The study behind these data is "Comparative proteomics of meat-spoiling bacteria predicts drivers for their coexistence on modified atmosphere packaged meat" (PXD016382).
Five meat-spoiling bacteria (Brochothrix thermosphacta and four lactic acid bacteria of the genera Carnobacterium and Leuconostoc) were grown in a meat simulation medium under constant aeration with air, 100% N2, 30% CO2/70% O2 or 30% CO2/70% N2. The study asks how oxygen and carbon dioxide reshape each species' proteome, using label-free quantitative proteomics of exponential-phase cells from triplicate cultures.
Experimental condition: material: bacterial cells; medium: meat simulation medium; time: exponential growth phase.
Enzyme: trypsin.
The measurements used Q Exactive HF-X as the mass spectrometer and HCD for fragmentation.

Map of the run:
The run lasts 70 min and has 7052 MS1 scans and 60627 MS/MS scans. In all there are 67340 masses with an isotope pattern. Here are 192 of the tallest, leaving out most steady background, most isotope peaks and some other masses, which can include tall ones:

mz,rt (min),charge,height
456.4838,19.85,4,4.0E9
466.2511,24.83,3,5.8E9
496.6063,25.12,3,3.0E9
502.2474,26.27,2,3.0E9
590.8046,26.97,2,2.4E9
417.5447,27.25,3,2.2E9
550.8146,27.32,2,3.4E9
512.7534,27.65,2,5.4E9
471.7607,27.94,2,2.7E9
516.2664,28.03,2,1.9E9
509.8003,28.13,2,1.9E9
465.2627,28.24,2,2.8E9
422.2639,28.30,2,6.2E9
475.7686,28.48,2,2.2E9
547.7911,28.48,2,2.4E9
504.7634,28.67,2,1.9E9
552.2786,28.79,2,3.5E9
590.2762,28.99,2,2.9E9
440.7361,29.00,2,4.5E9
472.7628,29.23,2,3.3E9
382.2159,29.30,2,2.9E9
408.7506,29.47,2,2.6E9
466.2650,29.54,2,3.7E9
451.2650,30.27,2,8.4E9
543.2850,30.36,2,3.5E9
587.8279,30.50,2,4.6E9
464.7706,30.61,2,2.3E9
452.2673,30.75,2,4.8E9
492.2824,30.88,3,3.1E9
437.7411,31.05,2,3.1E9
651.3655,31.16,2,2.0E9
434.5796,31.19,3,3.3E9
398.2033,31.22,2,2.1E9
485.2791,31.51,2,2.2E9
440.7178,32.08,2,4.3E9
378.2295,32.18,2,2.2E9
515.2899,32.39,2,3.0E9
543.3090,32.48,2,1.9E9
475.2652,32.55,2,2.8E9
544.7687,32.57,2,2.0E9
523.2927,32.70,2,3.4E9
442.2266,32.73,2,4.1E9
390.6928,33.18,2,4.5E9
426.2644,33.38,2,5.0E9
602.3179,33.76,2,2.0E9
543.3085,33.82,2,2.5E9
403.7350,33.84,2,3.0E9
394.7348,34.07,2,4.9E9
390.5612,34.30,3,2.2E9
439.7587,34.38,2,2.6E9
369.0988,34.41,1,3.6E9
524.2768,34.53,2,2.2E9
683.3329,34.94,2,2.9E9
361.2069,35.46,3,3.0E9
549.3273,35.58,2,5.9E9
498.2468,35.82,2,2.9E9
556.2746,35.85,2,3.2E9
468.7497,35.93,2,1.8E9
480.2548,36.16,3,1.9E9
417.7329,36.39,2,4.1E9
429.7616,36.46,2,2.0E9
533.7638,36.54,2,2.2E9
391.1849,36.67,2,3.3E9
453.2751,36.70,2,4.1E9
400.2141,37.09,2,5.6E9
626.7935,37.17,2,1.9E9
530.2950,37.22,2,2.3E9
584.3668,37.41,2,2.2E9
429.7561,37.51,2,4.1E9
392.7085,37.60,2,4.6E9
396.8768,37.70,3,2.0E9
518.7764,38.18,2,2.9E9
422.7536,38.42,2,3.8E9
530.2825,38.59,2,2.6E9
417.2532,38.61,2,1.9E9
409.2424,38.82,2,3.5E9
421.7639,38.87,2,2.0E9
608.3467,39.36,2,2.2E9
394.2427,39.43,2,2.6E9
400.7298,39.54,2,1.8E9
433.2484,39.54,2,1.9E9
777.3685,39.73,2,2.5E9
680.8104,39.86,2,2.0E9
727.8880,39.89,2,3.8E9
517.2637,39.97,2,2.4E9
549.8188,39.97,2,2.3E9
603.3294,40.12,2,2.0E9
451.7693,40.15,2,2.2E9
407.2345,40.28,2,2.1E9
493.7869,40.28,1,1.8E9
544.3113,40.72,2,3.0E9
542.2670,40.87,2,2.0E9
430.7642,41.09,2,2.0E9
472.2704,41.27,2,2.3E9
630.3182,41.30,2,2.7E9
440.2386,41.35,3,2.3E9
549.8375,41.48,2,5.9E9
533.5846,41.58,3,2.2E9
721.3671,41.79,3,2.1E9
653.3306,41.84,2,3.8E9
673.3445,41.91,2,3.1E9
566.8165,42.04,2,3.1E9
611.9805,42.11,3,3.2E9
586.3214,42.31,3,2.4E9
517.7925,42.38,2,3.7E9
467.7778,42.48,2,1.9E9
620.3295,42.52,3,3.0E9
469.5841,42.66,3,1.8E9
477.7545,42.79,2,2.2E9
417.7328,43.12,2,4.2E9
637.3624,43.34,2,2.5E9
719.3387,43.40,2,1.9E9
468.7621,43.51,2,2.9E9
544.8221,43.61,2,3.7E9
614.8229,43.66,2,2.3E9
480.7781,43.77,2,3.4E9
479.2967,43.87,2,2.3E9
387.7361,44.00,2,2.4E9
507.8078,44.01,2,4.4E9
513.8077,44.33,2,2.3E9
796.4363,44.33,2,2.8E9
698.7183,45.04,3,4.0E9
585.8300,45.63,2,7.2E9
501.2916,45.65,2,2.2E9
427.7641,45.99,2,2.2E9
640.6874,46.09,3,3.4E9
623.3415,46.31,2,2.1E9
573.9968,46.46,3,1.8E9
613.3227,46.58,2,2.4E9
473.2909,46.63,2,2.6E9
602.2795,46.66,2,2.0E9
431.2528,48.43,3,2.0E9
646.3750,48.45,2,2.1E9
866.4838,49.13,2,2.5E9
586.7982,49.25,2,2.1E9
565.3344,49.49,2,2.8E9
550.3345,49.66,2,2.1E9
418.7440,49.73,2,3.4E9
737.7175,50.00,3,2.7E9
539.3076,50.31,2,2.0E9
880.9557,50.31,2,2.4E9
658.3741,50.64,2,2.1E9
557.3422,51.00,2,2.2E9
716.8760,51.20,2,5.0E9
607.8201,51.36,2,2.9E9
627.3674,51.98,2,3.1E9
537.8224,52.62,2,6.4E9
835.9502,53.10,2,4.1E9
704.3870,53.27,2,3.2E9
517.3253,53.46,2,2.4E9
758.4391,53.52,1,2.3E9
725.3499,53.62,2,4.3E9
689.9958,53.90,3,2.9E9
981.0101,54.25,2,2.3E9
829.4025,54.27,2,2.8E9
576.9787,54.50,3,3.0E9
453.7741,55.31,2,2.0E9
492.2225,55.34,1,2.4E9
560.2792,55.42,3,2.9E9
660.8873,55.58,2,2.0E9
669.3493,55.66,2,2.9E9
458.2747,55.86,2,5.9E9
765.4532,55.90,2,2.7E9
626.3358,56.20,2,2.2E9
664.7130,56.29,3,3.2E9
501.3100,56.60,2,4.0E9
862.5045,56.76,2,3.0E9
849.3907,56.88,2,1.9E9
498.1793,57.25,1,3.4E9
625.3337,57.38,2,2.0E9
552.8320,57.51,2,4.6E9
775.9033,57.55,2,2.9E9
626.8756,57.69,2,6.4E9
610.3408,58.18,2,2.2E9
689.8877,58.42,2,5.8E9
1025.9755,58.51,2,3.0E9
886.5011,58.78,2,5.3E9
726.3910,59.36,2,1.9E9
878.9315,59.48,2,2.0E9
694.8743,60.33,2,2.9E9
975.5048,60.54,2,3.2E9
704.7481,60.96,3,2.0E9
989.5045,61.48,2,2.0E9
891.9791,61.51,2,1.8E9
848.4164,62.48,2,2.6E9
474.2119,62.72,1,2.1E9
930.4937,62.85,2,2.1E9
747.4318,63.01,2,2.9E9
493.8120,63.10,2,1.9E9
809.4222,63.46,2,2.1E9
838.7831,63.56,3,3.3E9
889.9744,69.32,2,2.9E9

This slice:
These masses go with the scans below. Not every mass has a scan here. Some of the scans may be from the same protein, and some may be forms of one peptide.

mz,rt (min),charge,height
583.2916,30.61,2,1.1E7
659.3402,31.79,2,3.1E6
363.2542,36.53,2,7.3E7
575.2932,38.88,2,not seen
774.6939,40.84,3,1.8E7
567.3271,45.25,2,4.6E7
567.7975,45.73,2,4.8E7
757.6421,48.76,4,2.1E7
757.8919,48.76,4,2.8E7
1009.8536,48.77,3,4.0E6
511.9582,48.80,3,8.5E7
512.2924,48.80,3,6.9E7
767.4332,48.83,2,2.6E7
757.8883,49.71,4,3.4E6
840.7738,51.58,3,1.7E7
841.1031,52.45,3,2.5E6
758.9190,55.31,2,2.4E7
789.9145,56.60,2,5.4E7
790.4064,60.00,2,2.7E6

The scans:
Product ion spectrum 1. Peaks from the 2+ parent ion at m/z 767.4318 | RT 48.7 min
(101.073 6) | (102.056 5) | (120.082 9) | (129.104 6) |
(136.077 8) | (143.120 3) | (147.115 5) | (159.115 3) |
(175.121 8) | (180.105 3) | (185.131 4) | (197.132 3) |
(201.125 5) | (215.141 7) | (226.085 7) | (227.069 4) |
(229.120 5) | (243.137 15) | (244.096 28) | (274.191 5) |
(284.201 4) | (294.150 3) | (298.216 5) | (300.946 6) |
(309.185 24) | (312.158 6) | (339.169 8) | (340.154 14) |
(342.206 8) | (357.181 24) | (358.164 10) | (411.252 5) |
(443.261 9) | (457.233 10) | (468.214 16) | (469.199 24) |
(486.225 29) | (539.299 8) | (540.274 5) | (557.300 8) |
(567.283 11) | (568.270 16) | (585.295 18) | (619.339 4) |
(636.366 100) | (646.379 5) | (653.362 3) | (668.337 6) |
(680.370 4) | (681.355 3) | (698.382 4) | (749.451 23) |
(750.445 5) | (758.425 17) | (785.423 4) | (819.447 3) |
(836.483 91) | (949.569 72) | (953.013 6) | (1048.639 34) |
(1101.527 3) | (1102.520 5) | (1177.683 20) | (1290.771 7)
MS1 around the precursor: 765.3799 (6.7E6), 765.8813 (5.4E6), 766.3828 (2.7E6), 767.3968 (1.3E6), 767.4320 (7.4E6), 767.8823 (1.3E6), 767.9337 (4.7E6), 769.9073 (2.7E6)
Ranked matches:
#1 QDLEVISLPGAHVR, probability 0.99
Interpreted peaks:
  101.073 a1
  102.056 imm(E)
  175.121 y1
  201.125 int. IS
  215.141 int. LE-28
  226.085 b2-18
  227.069 b2-17
  229.120 int. DL
  243.137 int. LE
  244.096 b2
  274.191 y2
  339.169 b3-18
  340.154 b3-17
  342.206 int. LEV
  357.181 b3
  358.164 int. DLE
  411.252 y3
  457.233 int. DLEV
  468.214 b4-18
  469.199 b4-17
  486.225 b4
  557.300 a5
  567.283 b5-18
  568.270 b5-17
  585.295 b5
  619.339 y6-17
  636.366 y6
  680.370 b13(2+)
  681.355 b6-17
  698.382 b6
  749.451 y7
  758.425 precursor-18(2+)
  836.483 y8
  949.569 y9
  1048.639 y10
  1177.683 y11
  1290.771 y12

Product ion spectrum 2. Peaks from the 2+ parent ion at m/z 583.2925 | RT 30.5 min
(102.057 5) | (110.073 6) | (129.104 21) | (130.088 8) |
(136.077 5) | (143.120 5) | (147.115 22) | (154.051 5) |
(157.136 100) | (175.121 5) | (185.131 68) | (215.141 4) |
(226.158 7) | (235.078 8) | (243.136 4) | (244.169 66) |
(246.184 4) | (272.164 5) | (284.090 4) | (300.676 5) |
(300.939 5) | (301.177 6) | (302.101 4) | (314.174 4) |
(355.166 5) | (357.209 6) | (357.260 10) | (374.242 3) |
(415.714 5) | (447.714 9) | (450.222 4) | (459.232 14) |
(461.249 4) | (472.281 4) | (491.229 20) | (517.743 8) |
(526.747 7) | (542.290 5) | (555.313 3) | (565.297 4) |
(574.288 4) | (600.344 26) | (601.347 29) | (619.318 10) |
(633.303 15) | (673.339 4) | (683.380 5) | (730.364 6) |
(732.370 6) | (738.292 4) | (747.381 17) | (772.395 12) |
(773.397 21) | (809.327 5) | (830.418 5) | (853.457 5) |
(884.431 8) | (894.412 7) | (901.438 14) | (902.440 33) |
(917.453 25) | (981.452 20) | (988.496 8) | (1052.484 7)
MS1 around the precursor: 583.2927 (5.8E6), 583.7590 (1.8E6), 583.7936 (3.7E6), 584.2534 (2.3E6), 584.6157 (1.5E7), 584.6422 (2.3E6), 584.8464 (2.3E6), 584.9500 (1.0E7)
Ranked matches:
#1 LASM[Oxidation]QM[Oxidation]DLPK, probability 0.99
Interpreted peaks:
  129.104 y1-18
  130.088 y1-17
  147.115 y1
  157.136 a2
  185.131 b2
  226.158 y2-18
  235.078 int. SM[Oxidation]
  244.169 y2
  272.164 b3
  415.714 y7-64(2+)
  447.714 y7(2+)
  459.232 y8-64(2+)
  472.281 y4
  491.229 y8(2+)
  517.743 y9-18(2+)
  526.747 y9(2+)
  574.288 precursor-18(2+)
  619.318 y5
  683.380 y6-64
  747.381 y6
  809.327 b7
  830.418 y7-64
  894.412 y7
  917.453 y8-64
  981.452 y8
  988.496 y9-64
  1052.484 y9

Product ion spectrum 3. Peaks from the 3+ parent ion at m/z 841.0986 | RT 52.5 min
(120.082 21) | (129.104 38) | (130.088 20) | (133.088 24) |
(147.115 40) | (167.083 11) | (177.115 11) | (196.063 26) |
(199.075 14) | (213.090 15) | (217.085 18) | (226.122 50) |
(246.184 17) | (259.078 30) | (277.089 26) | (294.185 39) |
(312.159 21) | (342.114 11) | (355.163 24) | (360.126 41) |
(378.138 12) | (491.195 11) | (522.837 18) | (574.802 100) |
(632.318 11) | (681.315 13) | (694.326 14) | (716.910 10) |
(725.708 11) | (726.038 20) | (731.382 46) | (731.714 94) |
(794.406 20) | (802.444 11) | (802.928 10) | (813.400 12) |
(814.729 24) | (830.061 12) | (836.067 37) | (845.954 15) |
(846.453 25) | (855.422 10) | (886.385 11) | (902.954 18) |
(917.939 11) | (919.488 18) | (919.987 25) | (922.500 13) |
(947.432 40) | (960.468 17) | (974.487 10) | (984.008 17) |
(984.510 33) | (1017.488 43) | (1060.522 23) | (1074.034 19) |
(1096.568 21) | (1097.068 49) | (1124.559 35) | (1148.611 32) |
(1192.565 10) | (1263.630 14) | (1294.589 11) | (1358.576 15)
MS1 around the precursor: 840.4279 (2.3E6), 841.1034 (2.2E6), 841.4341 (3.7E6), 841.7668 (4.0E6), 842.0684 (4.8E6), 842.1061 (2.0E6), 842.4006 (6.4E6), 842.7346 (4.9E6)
Ranked matches:
#1 DTLPQEFSGNN[Deamidated]TGDYRVPAVIVK, probability 0.60
#2 DTLPQEFSGN[Deamidated]NTGDYRVPAVIVK, probability 0.25
#3 anything else, probability 0.15
Interpreted peaks under the best match:
  120.082 imm(F)
  129.104 y1-18
  130.088 y1-17
  147.115 y1
  199.075 b2-18
  217.085 b2
  246.184 y2
  312.159 b3-18
  522.837 y9(2+)
  731.382 y20(3+)
  731.714 y20(3+)+i
  845.954 y16(2+)
  846.453 y16(2+)+i
  919.488 y17(2+)
  919.987 y17(2+)+i
  984.008 y18(2+)
  984.510 y18(2+)+i
  1096.568 y20(2+)
  1097.068 y20(2+)+i

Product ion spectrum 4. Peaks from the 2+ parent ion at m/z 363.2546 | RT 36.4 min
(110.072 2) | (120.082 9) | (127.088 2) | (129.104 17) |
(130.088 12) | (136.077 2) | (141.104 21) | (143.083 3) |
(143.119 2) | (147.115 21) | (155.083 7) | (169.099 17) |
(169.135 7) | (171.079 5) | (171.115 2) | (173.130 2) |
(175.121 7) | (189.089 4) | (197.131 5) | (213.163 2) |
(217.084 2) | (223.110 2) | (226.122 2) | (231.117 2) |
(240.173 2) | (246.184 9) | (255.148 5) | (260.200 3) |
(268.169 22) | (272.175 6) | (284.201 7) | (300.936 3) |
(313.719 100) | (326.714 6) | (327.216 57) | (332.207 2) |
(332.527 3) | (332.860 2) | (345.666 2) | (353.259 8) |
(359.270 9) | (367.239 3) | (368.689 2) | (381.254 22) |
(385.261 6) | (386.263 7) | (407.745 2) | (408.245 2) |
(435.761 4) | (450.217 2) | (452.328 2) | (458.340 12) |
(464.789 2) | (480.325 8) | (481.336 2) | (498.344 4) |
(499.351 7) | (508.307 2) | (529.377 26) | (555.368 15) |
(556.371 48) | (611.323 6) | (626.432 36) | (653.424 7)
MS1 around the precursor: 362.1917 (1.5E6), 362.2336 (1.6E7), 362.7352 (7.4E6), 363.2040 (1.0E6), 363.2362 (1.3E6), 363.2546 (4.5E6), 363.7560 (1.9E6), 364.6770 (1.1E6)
Ranked matches:
#1 VPAVIVK, probability 0.99
Interpreted peaks:
  129.104 y1-18
  130.088 y1-17
  141.104 int. PA-28
  143.119 int. AV-28
  147.115 y1
  169.099 int. PA
  169.135 a2
  171.115 int. AV
  197.131 b2
  213.163 int. VI
  240.173 a3
  246.184 y2
  268.169 b3
  284.201 int. AVI
  313.719 y6(2+)
  359.270 y3
  367.239 b4
  381.254 int. PAVI
  452.328 a5
  458.340 y4
  480.325 b5
  529.377 y5
  626.432 y6

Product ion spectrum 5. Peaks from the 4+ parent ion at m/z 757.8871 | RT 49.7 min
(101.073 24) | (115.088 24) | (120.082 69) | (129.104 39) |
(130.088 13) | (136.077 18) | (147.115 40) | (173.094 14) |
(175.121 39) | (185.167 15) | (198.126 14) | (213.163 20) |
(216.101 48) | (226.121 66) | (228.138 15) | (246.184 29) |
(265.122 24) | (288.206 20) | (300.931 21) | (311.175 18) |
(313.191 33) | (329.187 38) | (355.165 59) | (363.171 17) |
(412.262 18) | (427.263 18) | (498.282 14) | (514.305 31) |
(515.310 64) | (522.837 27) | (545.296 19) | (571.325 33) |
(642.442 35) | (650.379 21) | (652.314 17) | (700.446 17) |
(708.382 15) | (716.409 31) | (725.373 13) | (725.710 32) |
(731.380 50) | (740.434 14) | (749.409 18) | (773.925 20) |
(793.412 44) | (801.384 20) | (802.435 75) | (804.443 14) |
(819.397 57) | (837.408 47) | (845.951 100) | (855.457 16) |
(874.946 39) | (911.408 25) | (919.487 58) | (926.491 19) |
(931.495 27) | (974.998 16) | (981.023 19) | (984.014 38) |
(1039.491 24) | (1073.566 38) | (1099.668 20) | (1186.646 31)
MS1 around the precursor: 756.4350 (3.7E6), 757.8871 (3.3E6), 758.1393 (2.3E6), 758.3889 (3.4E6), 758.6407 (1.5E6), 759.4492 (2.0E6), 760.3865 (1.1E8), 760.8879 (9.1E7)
Ranked matches:
#1 EYSKDTLPQEFSGN[Deamidated]NTGDYRVPAVIVK, probability 0.85
#2 EYSKDTLPQEFSGNN[Deamidated]TGDYRVPAVIVK, probability 0.05
Interpreted peaks under the best match:
  101.073 imm(Q)
  120.082 imm(F)
  129.104 y1-18
  130.088 y1-17
  136.077 imm(Y)
  147.115 y1
  246.184 y2
  265.122 a2
  355.165 int. PQE
  522.837 y9(2+)
  650.379 y12-18(2+)
  716.409 y13(2+)
  731.380 y20(3+)
  773.925 y14(2+)
  802.435 y15(2+)
  819.397 b7-18
  837.408 b7
  845.951 y16(2+)
  919.487 y17(2+)
  974.998 y18-18(2+)
  984.014 y18(2+)

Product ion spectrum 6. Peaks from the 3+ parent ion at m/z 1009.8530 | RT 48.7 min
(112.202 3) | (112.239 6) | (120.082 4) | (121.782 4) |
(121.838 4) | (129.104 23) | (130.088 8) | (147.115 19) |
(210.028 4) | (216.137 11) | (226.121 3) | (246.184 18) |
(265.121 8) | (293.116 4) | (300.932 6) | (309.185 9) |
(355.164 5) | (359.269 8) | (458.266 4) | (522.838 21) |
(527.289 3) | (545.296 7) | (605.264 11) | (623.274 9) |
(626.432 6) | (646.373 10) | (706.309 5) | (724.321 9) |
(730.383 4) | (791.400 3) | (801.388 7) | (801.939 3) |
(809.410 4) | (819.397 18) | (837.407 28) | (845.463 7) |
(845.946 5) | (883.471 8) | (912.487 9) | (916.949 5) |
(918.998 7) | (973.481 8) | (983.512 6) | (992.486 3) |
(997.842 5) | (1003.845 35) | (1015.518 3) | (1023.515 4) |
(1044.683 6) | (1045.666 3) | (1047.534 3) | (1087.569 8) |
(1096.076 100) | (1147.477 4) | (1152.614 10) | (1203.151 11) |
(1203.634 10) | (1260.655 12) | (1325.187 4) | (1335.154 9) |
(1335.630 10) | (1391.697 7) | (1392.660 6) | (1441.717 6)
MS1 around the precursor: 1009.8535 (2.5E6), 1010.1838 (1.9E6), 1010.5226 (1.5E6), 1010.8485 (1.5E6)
Against scan 5, this peptide measures about 0.98 Da lighter. Recurring here: scan 5's b7, y1, y2 and y9(2+). Moved by the same mass, divided by the ion's charge: scan 5's y15(2+) to 801.939, y16(2+) to 845.463, y17(2+) to 918.998, y18(2+) to 983.512.
Ranked matches:
#1 EYSKDTLPQEFSGNNTGDYRVPAVIVK, probability 0.99
Interpreted peaks:
  120.082 imm(F)
  129.104 y1-18
  130.088 y1-17
  147.115 y1
  216.137 int. SK
  226.121 int. PQ
  246.184 y2
  265.121 a2
  293.116 b2
  355.164 int. PQE
  359.269 y3
  458.266 int. KDTL
  522.838 y9(2+)
  605.264 b5-18
  623.274 b5
  626.432 y6
  706.309 b6-18
  724.321 b6
  801.939 y15(2+)
  809.410 a7
  819.397 b7-18
  837.407 b7
  845.463 y16(2+)
  883.471 y24(3+)
  912.487 y25(3+)
  918.998 y17(2+)
  983.512 y18(2+)
  1003.845 precursor-18(3+)
  1044.683 y9
  1047.534 y19(2+)
  1087.569 y20-17(2+)
  1096.076 y20(2+)
  1152.614 y21(2+)
  1203.151 y22(2+)
  1260.655 y23(2+)
  1335.154 b24(2+)
  1391.697 b25(2+)

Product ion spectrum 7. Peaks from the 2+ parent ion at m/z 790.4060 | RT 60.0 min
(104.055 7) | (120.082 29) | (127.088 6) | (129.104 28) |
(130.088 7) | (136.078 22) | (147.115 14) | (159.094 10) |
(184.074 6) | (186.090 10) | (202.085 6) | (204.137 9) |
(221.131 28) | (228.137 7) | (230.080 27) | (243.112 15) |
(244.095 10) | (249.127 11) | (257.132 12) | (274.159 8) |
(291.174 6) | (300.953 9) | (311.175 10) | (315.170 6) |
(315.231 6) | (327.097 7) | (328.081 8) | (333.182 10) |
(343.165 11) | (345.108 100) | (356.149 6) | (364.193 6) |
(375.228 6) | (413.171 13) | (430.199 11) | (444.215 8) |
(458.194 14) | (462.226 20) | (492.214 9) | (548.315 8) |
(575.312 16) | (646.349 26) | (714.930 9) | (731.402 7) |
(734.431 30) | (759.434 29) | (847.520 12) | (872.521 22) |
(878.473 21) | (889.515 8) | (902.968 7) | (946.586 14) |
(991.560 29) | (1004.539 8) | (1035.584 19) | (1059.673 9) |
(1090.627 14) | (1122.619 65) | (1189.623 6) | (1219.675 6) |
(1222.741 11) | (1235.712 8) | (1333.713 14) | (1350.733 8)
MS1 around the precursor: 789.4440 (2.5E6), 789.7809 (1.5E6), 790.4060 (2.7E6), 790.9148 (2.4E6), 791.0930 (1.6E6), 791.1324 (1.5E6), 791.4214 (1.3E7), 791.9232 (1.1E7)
Ranked matches:
#1 N[Deamidated]NDISYILAIEEGK, probability 0.50
#2 NN[Deamidated]DISYILAIEEGK, probability 0.45
Interpreted peaks under the best match:
  129.104 y1-18
  130.088 y1-17
  136.078 imm(Y)
  147.115 y1
  202.085 a2
  204.137 y2
  230.080 b2
  315.170 y3-18
  327.097 b3-18
  328.081 b3-17
  333.182 y3
  343.165 int. NDI
  345.108 b3
  364.193 int. ISY
  430.199 a4
  444.215 y4-18
  458.194 b4
  462.226 y4
  575.312 y5
  646.349 y6
  759.434 y7
  872.521 y8
  1035.584 y9
  1122.619 y10
  1235.712 y11
  1333.713 y12-17
  1350.733 y12

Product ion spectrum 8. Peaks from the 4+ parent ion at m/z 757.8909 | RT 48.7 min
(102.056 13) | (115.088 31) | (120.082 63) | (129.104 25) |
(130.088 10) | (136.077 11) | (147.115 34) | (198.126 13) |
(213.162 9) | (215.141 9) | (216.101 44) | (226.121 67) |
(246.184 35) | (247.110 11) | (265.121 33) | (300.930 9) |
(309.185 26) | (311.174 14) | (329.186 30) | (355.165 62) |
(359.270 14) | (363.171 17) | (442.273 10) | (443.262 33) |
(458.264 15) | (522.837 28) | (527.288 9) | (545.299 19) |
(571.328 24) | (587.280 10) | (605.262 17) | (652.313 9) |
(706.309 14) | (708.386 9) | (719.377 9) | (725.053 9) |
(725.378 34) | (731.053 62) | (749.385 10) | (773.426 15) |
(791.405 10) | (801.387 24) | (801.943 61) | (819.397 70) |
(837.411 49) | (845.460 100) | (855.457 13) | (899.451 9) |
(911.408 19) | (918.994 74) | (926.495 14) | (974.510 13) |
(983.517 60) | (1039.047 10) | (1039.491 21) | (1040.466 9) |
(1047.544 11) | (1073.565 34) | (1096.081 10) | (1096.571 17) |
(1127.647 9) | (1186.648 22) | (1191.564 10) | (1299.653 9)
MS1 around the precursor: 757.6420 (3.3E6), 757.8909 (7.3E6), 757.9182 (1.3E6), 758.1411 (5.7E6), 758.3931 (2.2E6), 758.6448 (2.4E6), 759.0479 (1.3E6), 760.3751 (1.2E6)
Ranked matches:
#1 EYSKDTLPQEFSGNNTGDYRVPAVIVK selected as M+1, probability 0.90
Interpreted peaks:
  102.056 a1
  120.082 imm(F)
  129.104 y1-18
  130.088 y1-17
  136.077 imm(Y)
  147.115 y1
  198.126 int. PQ-28
  213.162 int. VI
  215.141 int. TL
  216.101 int. NT
  226.121 int. PQ
  246.184 y2
  265.121 a2
  355.165 int. PQE
  359.270 y3
  458.264 int. KDTL
  522.837 y9(2+)
  587.280 b10-18(2+)
  605.262 b5-18
  706.309 b6-18
  725.378 y26(4+)
  731.053 y20(3+)
  773.426 y14(2+)
  801.943 y15(2+)
  819.397 b7-18
  837.411 b7
  845.460 y16(2+)
  918.994 y17(2+)
  974.510 y18-18(2+)
  983.517 y18(2+)
  1047.544 y19(2+)
  1096.081 y20(2+)
  1191.564 b10

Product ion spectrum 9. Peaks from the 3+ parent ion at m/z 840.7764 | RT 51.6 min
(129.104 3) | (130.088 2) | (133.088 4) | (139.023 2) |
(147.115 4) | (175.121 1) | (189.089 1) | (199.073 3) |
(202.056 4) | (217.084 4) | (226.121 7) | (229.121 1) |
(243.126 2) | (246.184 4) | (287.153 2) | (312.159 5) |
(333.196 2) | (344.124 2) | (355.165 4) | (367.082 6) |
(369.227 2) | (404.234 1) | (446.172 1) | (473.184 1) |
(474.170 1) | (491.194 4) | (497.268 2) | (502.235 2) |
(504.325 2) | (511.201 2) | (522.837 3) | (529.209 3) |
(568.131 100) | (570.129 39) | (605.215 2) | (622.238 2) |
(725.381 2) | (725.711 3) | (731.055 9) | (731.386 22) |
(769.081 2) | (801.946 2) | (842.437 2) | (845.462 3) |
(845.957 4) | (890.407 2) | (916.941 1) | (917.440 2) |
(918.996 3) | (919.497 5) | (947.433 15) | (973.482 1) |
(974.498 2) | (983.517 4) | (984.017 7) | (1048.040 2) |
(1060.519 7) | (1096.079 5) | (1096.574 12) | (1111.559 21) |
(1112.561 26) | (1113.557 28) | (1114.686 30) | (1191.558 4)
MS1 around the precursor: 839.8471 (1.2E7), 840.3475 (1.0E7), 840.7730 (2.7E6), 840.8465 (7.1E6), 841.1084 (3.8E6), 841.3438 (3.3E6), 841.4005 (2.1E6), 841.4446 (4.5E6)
Compared with scan 6, the neutral mass is about 507.23 Da lighter. Recurring here: scan 6's y1, y2, y9(2+), y15(2+), y16(2+), y17(2+), y18(2+) and y20(2+). Moved by the same mass: that scan's b6 to 217.084 (b2 here).
Ranked matches:
#1 DTLPQEFSGNNTGDYRVPAVIVK, probability 0.90
Interpreted peaks:
  129.104 y1-18
  130.088 y1-17
  147.115 y1
  189.089 a2
  199.073 b2-18
  217.084 b2
  246.184 y2
  312.159 b3-18
  522.837 y9(2+)
  731.055 y20(3+)
  731.386 y20(3+)+i
  801.946 y15(2+)
  845.462 y16(2+)
  845.957 y16(2+)+i
  918.996 y17(2+)
  919.497 y17(2+)+i
  983.517 y18(2+)
  984.017 y18(2+)+i
  1096.079 y20(2+)
  1096.574 y20(2+)+i
Probable second peptide in the scan: NGGNFMIGGDDAQAWK (2+, m/z 840.89): y2 333.196, y3 404.234, y8 890.407, y9 947.433, y10 1060.519, y11 1191.558

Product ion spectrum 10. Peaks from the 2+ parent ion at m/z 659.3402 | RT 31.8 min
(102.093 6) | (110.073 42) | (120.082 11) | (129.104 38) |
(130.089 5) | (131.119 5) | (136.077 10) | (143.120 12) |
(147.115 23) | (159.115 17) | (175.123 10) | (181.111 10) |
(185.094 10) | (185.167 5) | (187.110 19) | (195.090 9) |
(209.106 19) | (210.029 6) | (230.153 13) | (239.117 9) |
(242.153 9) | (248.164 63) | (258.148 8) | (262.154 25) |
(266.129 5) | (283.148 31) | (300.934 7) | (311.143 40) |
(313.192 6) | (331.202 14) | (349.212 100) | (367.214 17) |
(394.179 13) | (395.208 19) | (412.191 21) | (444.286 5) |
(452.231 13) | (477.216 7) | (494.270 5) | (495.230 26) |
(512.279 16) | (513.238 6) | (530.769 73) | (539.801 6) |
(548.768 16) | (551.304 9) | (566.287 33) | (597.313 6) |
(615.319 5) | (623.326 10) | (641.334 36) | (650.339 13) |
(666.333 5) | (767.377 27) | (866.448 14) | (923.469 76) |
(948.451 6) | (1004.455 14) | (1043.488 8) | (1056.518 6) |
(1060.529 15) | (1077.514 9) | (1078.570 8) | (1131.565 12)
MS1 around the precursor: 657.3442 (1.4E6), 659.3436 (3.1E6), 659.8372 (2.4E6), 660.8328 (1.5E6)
Ranked matches:
#1 SVAHGVTQFESR, probability 0.99
Interpreted peaks:
  110.073 imm(H)
  120.082 imm(F)
  159.115 a2
  175.123 y1
  187.110 b2
  230.153 a3
  258.148 b3
  262.154 y2
  266.129 int. AHG
  367.214 a4
  395.208 b4
  452.231 b5
  530.769 y9(2+)
  551.304 b6
  566.287 y10(2+)
  650.339 precursor-18(2+)
  666.333 y5
  767.377 y6
  866.448 y7
  923.469 y8
  1056.518 b10
  1060.529 y9
  1131.565 y10

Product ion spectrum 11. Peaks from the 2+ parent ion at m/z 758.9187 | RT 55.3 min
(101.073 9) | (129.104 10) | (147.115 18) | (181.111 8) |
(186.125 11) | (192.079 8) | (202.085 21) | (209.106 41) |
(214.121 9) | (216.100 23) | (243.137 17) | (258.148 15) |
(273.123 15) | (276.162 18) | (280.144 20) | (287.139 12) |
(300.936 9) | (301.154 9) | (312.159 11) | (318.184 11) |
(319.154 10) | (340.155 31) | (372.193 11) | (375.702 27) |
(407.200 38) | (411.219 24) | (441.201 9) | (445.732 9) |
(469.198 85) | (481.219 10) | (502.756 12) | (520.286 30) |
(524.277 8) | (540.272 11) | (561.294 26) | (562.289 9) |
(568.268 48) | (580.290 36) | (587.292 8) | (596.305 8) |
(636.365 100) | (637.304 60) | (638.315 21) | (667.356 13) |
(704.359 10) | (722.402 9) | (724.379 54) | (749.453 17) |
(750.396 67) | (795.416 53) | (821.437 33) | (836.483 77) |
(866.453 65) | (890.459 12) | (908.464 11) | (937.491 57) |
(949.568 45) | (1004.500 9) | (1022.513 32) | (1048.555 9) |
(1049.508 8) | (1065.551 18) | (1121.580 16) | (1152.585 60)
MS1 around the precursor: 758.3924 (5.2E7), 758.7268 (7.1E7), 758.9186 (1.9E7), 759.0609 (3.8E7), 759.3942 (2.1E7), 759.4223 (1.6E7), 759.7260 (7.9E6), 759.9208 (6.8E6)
Against scan 1, this peptide measures about 17.03 Da lighter. The peaks in common include that scan's y6, y7, y8 and y9. Shifted by that mass: that scan's b3 to 340.155, b4 to 469.198, b5 to 568.268.
Ranked matches:
#1 [Gln->pyro-Glu]-QDLEVISLPGAHVR, probability 0.90
Interpreted peaks:
  101.073 imm(Q)
  312.159 a3
  340.155 b3
  441.201 a4
  469.198 b4
  540.272 a5
  568.268 b5
  636.365 y6
  749.453 y7
  836.483 y8
  949.568 y9
Probable second peptide in the scan: AHASNVGIASNVSQAAAGFLMEK (3+, m/z 758.39): y1 147.115, b2 209.106, b3 280.144, y3 407.200, b5 481.219, y4 520.286, b6 580.290, y5 667.356, y6 724.379, b8 750.396, y7 795.416, b9 821.437, y8 866.453, b10 908.464, y9 937.491, b11 1022.513, y10 1065.551, b12 1121.580, y11 1152.585

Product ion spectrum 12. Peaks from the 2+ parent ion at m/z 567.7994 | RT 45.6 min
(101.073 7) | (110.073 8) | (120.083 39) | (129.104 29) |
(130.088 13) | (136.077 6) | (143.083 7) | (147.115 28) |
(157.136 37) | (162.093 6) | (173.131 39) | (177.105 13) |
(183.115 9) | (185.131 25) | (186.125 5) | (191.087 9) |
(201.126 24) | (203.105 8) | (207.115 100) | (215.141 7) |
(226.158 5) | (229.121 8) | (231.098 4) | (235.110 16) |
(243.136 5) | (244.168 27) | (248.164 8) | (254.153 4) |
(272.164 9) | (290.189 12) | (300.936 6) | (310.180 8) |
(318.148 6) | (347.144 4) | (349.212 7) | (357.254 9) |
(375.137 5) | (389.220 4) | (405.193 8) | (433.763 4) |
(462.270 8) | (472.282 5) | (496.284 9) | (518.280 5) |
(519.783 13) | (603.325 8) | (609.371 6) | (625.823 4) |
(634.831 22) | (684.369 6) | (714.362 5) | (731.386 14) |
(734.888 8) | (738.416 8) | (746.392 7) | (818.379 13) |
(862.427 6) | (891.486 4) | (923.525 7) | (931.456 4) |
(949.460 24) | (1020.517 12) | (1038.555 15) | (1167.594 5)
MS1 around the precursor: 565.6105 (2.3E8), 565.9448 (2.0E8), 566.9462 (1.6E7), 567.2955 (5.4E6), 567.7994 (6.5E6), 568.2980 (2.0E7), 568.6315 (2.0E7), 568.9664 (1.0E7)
Ranked matches:
#1 LASMQMDLPK selected as M+1, probability 0.99
Interpreted peaks:
  101.073 imm(Q)
  129.104 y1-18
  130.088 y1-17
  147.115 y1
  157.136 a2
  185.131 b2
  226.158 y2-18
  244.168 y2
  254.153 b3-18
  272.164 b3
  347.144 int. SMQ
  357.254 y3
  375.137 int. QMD
  472.282 y4
  603.325 y5
  714.362 y6-17
  731.386 y6
  862.427 y7
  931.456 y8-18
  949.460 y8

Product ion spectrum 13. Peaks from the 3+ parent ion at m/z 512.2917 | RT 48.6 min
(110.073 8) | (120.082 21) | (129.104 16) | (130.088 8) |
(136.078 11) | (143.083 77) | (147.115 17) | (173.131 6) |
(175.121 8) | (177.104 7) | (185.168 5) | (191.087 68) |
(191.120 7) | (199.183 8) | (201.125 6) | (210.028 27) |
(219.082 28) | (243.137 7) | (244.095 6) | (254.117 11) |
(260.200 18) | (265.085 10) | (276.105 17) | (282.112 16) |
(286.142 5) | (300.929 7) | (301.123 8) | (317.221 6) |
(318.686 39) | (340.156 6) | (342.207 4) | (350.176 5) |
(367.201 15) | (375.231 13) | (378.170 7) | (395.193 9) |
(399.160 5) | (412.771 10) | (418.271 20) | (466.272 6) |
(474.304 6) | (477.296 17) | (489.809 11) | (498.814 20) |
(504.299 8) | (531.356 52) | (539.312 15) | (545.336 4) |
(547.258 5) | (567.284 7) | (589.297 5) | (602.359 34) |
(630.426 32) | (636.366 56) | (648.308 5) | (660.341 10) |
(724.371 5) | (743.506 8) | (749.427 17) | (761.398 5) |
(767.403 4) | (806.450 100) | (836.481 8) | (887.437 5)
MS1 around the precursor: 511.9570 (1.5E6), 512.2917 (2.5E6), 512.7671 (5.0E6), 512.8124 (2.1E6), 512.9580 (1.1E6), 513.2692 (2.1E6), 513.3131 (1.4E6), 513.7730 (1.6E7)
Ranked matches:
#1 QDLEVISLPGAHVR selected as M+1, probability 0.90
Interpreted peaks:
  110.073 imm(H)
  175.121 y1
  244.095 b2
  318.686 y6(2+)
  340.156 b3-17
  375.231 y7(2+)
  539.312 y5
  567.284 b5-18
  636.366 y6
  767.403 b7-18
  836.481 y8

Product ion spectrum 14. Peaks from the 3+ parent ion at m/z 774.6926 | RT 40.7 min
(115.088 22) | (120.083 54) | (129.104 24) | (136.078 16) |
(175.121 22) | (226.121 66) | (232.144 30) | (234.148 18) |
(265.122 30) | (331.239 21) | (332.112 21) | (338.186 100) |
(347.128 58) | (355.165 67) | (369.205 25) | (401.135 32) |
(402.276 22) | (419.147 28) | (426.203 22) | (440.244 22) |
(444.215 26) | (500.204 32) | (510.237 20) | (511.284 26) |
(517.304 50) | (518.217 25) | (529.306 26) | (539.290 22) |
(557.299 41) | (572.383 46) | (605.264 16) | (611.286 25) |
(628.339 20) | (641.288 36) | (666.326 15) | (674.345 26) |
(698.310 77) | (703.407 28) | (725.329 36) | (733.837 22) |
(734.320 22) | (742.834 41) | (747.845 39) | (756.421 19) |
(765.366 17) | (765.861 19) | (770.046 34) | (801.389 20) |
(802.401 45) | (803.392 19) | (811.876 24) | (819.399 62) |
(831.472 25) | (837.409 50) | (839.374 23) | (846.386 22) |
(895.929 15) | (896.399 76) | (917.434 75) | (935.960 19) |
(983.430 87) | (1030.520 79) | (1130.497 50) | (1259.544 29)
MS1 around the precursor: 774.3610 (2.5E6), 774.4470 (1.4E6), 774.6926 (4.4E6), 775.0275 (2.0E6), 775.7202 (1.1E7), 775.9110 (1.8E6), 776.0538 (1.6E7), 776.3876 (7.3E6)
Ranked matches:
#1 EYSKDTLPQEFSGNNTGDYR selected as M+1, probability 0.99
Interpreted peaks:
  120.083 imm(F)
  136.078 imm(Y)
  175.121 y1
  265.122 a2
  338.186 y2
  355.165 int. PQE
  510.237 y4
  605.264 b5-18
  611.286 y5
  725.329 y6
  734.320 y13-17(2+)
  742.834 y13(2+)
  819.399 b7-18
  837.409 b7
  839.374 y7
  896.399 y8
  917.434 b8-17
  983.430 y9
  1130.497 y10
  1259.544 y11

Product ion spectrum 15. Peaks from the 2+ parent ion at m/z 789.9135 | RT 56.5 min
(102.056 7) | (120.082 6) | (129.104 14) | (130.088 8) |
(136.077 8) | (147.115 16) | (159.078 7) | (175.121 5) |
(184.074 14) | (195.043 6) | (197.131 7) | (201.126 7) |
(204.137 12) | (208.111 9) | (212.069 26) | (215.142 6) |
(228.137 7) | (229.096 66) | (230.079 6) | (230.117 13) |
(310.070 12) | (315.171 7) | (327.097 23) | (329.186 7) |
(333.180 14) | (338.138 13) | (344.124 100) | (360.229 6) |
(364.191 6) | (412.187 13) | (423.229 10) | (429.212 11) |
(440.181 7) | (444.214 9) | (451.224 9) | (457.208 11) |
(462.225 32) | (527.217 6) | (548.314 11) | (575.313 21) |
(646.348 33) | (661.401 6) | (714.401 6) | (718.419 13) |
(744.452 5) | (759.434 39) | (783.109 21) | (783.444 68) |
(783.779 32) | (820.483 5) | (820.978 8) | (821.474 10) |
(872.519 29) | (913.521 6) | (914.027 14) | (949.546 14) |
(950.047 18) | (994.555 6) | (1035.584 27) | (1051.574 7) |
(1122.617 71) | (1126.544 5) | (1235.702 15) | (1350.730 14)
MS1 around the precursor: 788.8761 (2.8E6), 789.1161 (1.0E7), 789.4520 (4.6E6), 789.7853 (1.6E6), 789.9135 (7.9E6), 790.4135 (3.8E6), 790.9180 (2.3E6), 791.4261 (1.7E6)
Ranked matches:
#1 NNDISYILAIEEGK, probability 0.99
Interpreted peaks:
  102.056 imm(E)
  129.104 y1-18
  130.088 y1-17
  136.077 imm(Y)
  147.115 y1
  201.126 int. IS
  204.137 y2
  212.069 b2-17
  229.096 b2
  230.079 int. ND
  315.171 y3-18
  327.097 b3-17
  333.180 y3
  344.124 b3
  364.191 int. ISY
  429.212 a4
  440.181 b4-17
  444.214 y4-18
  457.208 b4
  462.225 y4
  527.217 b5-17
  575.313 y5
  646.348 y6
  759.434 y7
  872.519 y8
  1035.584 y9
  1122.617 y10
  1235.702 y11
  1350.730 y12

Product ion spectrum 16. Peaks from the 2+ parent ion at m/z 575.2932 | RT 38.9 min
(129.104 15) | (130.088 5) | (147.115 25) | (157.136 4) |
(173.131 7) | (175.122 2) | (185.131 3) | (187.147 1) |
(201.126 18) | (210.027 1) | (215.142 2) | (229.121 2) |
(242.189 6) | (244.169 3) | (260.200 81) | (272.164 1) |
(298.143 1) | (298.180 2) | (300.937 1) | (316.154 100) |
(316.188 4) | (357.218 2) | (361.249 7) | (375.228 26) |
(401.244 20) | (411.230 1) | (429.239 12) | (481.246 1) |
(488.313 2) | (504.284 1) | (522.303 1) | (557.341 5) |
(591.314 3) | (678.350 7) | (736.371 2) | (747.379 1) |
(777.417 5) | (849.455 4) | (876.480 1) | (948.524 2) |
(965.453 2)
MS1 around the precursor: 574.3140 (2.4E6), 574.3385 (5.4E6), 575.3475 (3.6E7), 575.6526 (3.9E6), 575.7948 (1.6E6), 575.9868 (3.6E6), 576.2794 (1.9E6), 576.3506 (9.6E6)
Compared with scan 2, the neutral mass is about 16.00 Da lighter. Shared peaks include scan 2's b2, b3, y1, y2 and y6. Moved by the same mass: scan 2's y8 to 965.453.
Ranked matches:
#1 LASMQM[Oxidation]DLPK, probability 0.85
#2 LASM[Oxidation]QMDLPK, probability 0.05
Interpreted peaks under the best match:
  129.104 y1-18
  130.088 y1-17
  147.115 y1
  157.136 a2
  185.131 b2
  244.169 y2
  272.164 b3
  747.379 y6
  965.453 y8
Probable second peptide in the scan: LTHEPTGIVVSSTVER (3+, m/z 575.65): y1 175.122, b2 215.142, b4 481.246, y4 504.284, y5 591.314, y6 678.350, b7 736.371, y7 777.417, b8 849.455, b9 948.524

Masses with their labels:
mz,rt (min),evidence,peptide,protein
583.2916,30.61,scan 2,LASM[Oxidation]QM[Oxidation]DLPK,Alpha-galactosidase (A0AB35FY71)
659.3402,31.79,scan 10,SVAHGVTQFESR,Alpha-galactosidase (A0AB35FY71)
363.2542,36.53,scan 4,VPAVIVK,Alpha-galactosidase (A0AB35FY71)
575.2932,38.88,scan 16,LASMQM[Oxidation]DLPK (site uncertain),Alpha-galactosidase (A0AB35FY71)
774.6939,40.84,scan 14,EYSKDTLPQEFSGNNTGDYR selected as M+1,Alpha-galactosidase (A0AB35FY71)
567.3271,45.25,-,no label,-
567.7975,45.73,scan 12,LASMQMDLPK selected as M+1,Alpha-galactosidase (A0AB35FY71)
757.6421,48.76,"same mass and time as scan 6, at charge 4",EYSKDTLPQEFSGNNTGDYRVPAVIVK,Alpha-galactosidase (A0AB35FY71)
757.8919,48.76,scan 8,EYSKDTLPQEFSGNNTGDYRVPAVIVK selected as M+1,Alpha-galactosidase (A0AB35FY71)
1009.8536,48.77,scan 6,EYSKDTLPQEFSGNNTGDYRVPAVIVK,Alpha-galactosidase (A0AB35FY71)
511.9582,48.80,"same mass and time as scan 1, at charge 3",QDLEVISLPGAHVR,Alpha-galactosidase (A0AB35FY71)
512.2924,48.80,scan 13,QDLEVISLPGAHVR selected as M+1,Alpha-galactosidase (A0AB35FY71)
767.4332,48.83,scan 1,QDLEVISLPGAHVR,Alpha-galactosidase (A0AB35FY71)
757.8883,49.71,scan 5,EYSKDTLPQEFSGN[Deamidated]NTGDYRVPAVIVK (site uncertain),Alpha-galactosidase (A0AB35FY71)
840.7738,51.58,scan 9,DTLPQEFSGNNTGDYRVPAVIVK,Alpha-galactosidase (A0AB35FY71)
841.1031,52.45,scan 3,DTLPQEFSGNN[Deamidated]TGDYRVPAVIVK (site uncertain),Alpha-galactosidase (A0AB35FY71)
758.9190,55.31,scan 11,[Gln->pyro-Glu]-QDLEVISLPGAHVR,Alpha-galactosidase (A0AB35FY71)
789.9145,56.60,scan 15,NNDISYILAIEEGK,Alpha-galactosidase (A0AB35FY71)
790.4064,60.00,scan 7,N[Deamidated]NDISYILAIEEGK (site uncertain),Alpha-galactosidase (A0AB35FY71)

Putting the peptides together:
- Scans 1, 2, 3, 4, 5, 6, 7, 8, 9, 10, 11, 12, 13, 14, 15 and 16: 8 peptides of Alpha-galactosidase (KII88_02205, A0AB35FY71). These scans cover residues 19-32, 70-96, 182-205 and 213-224 of its 738 residues.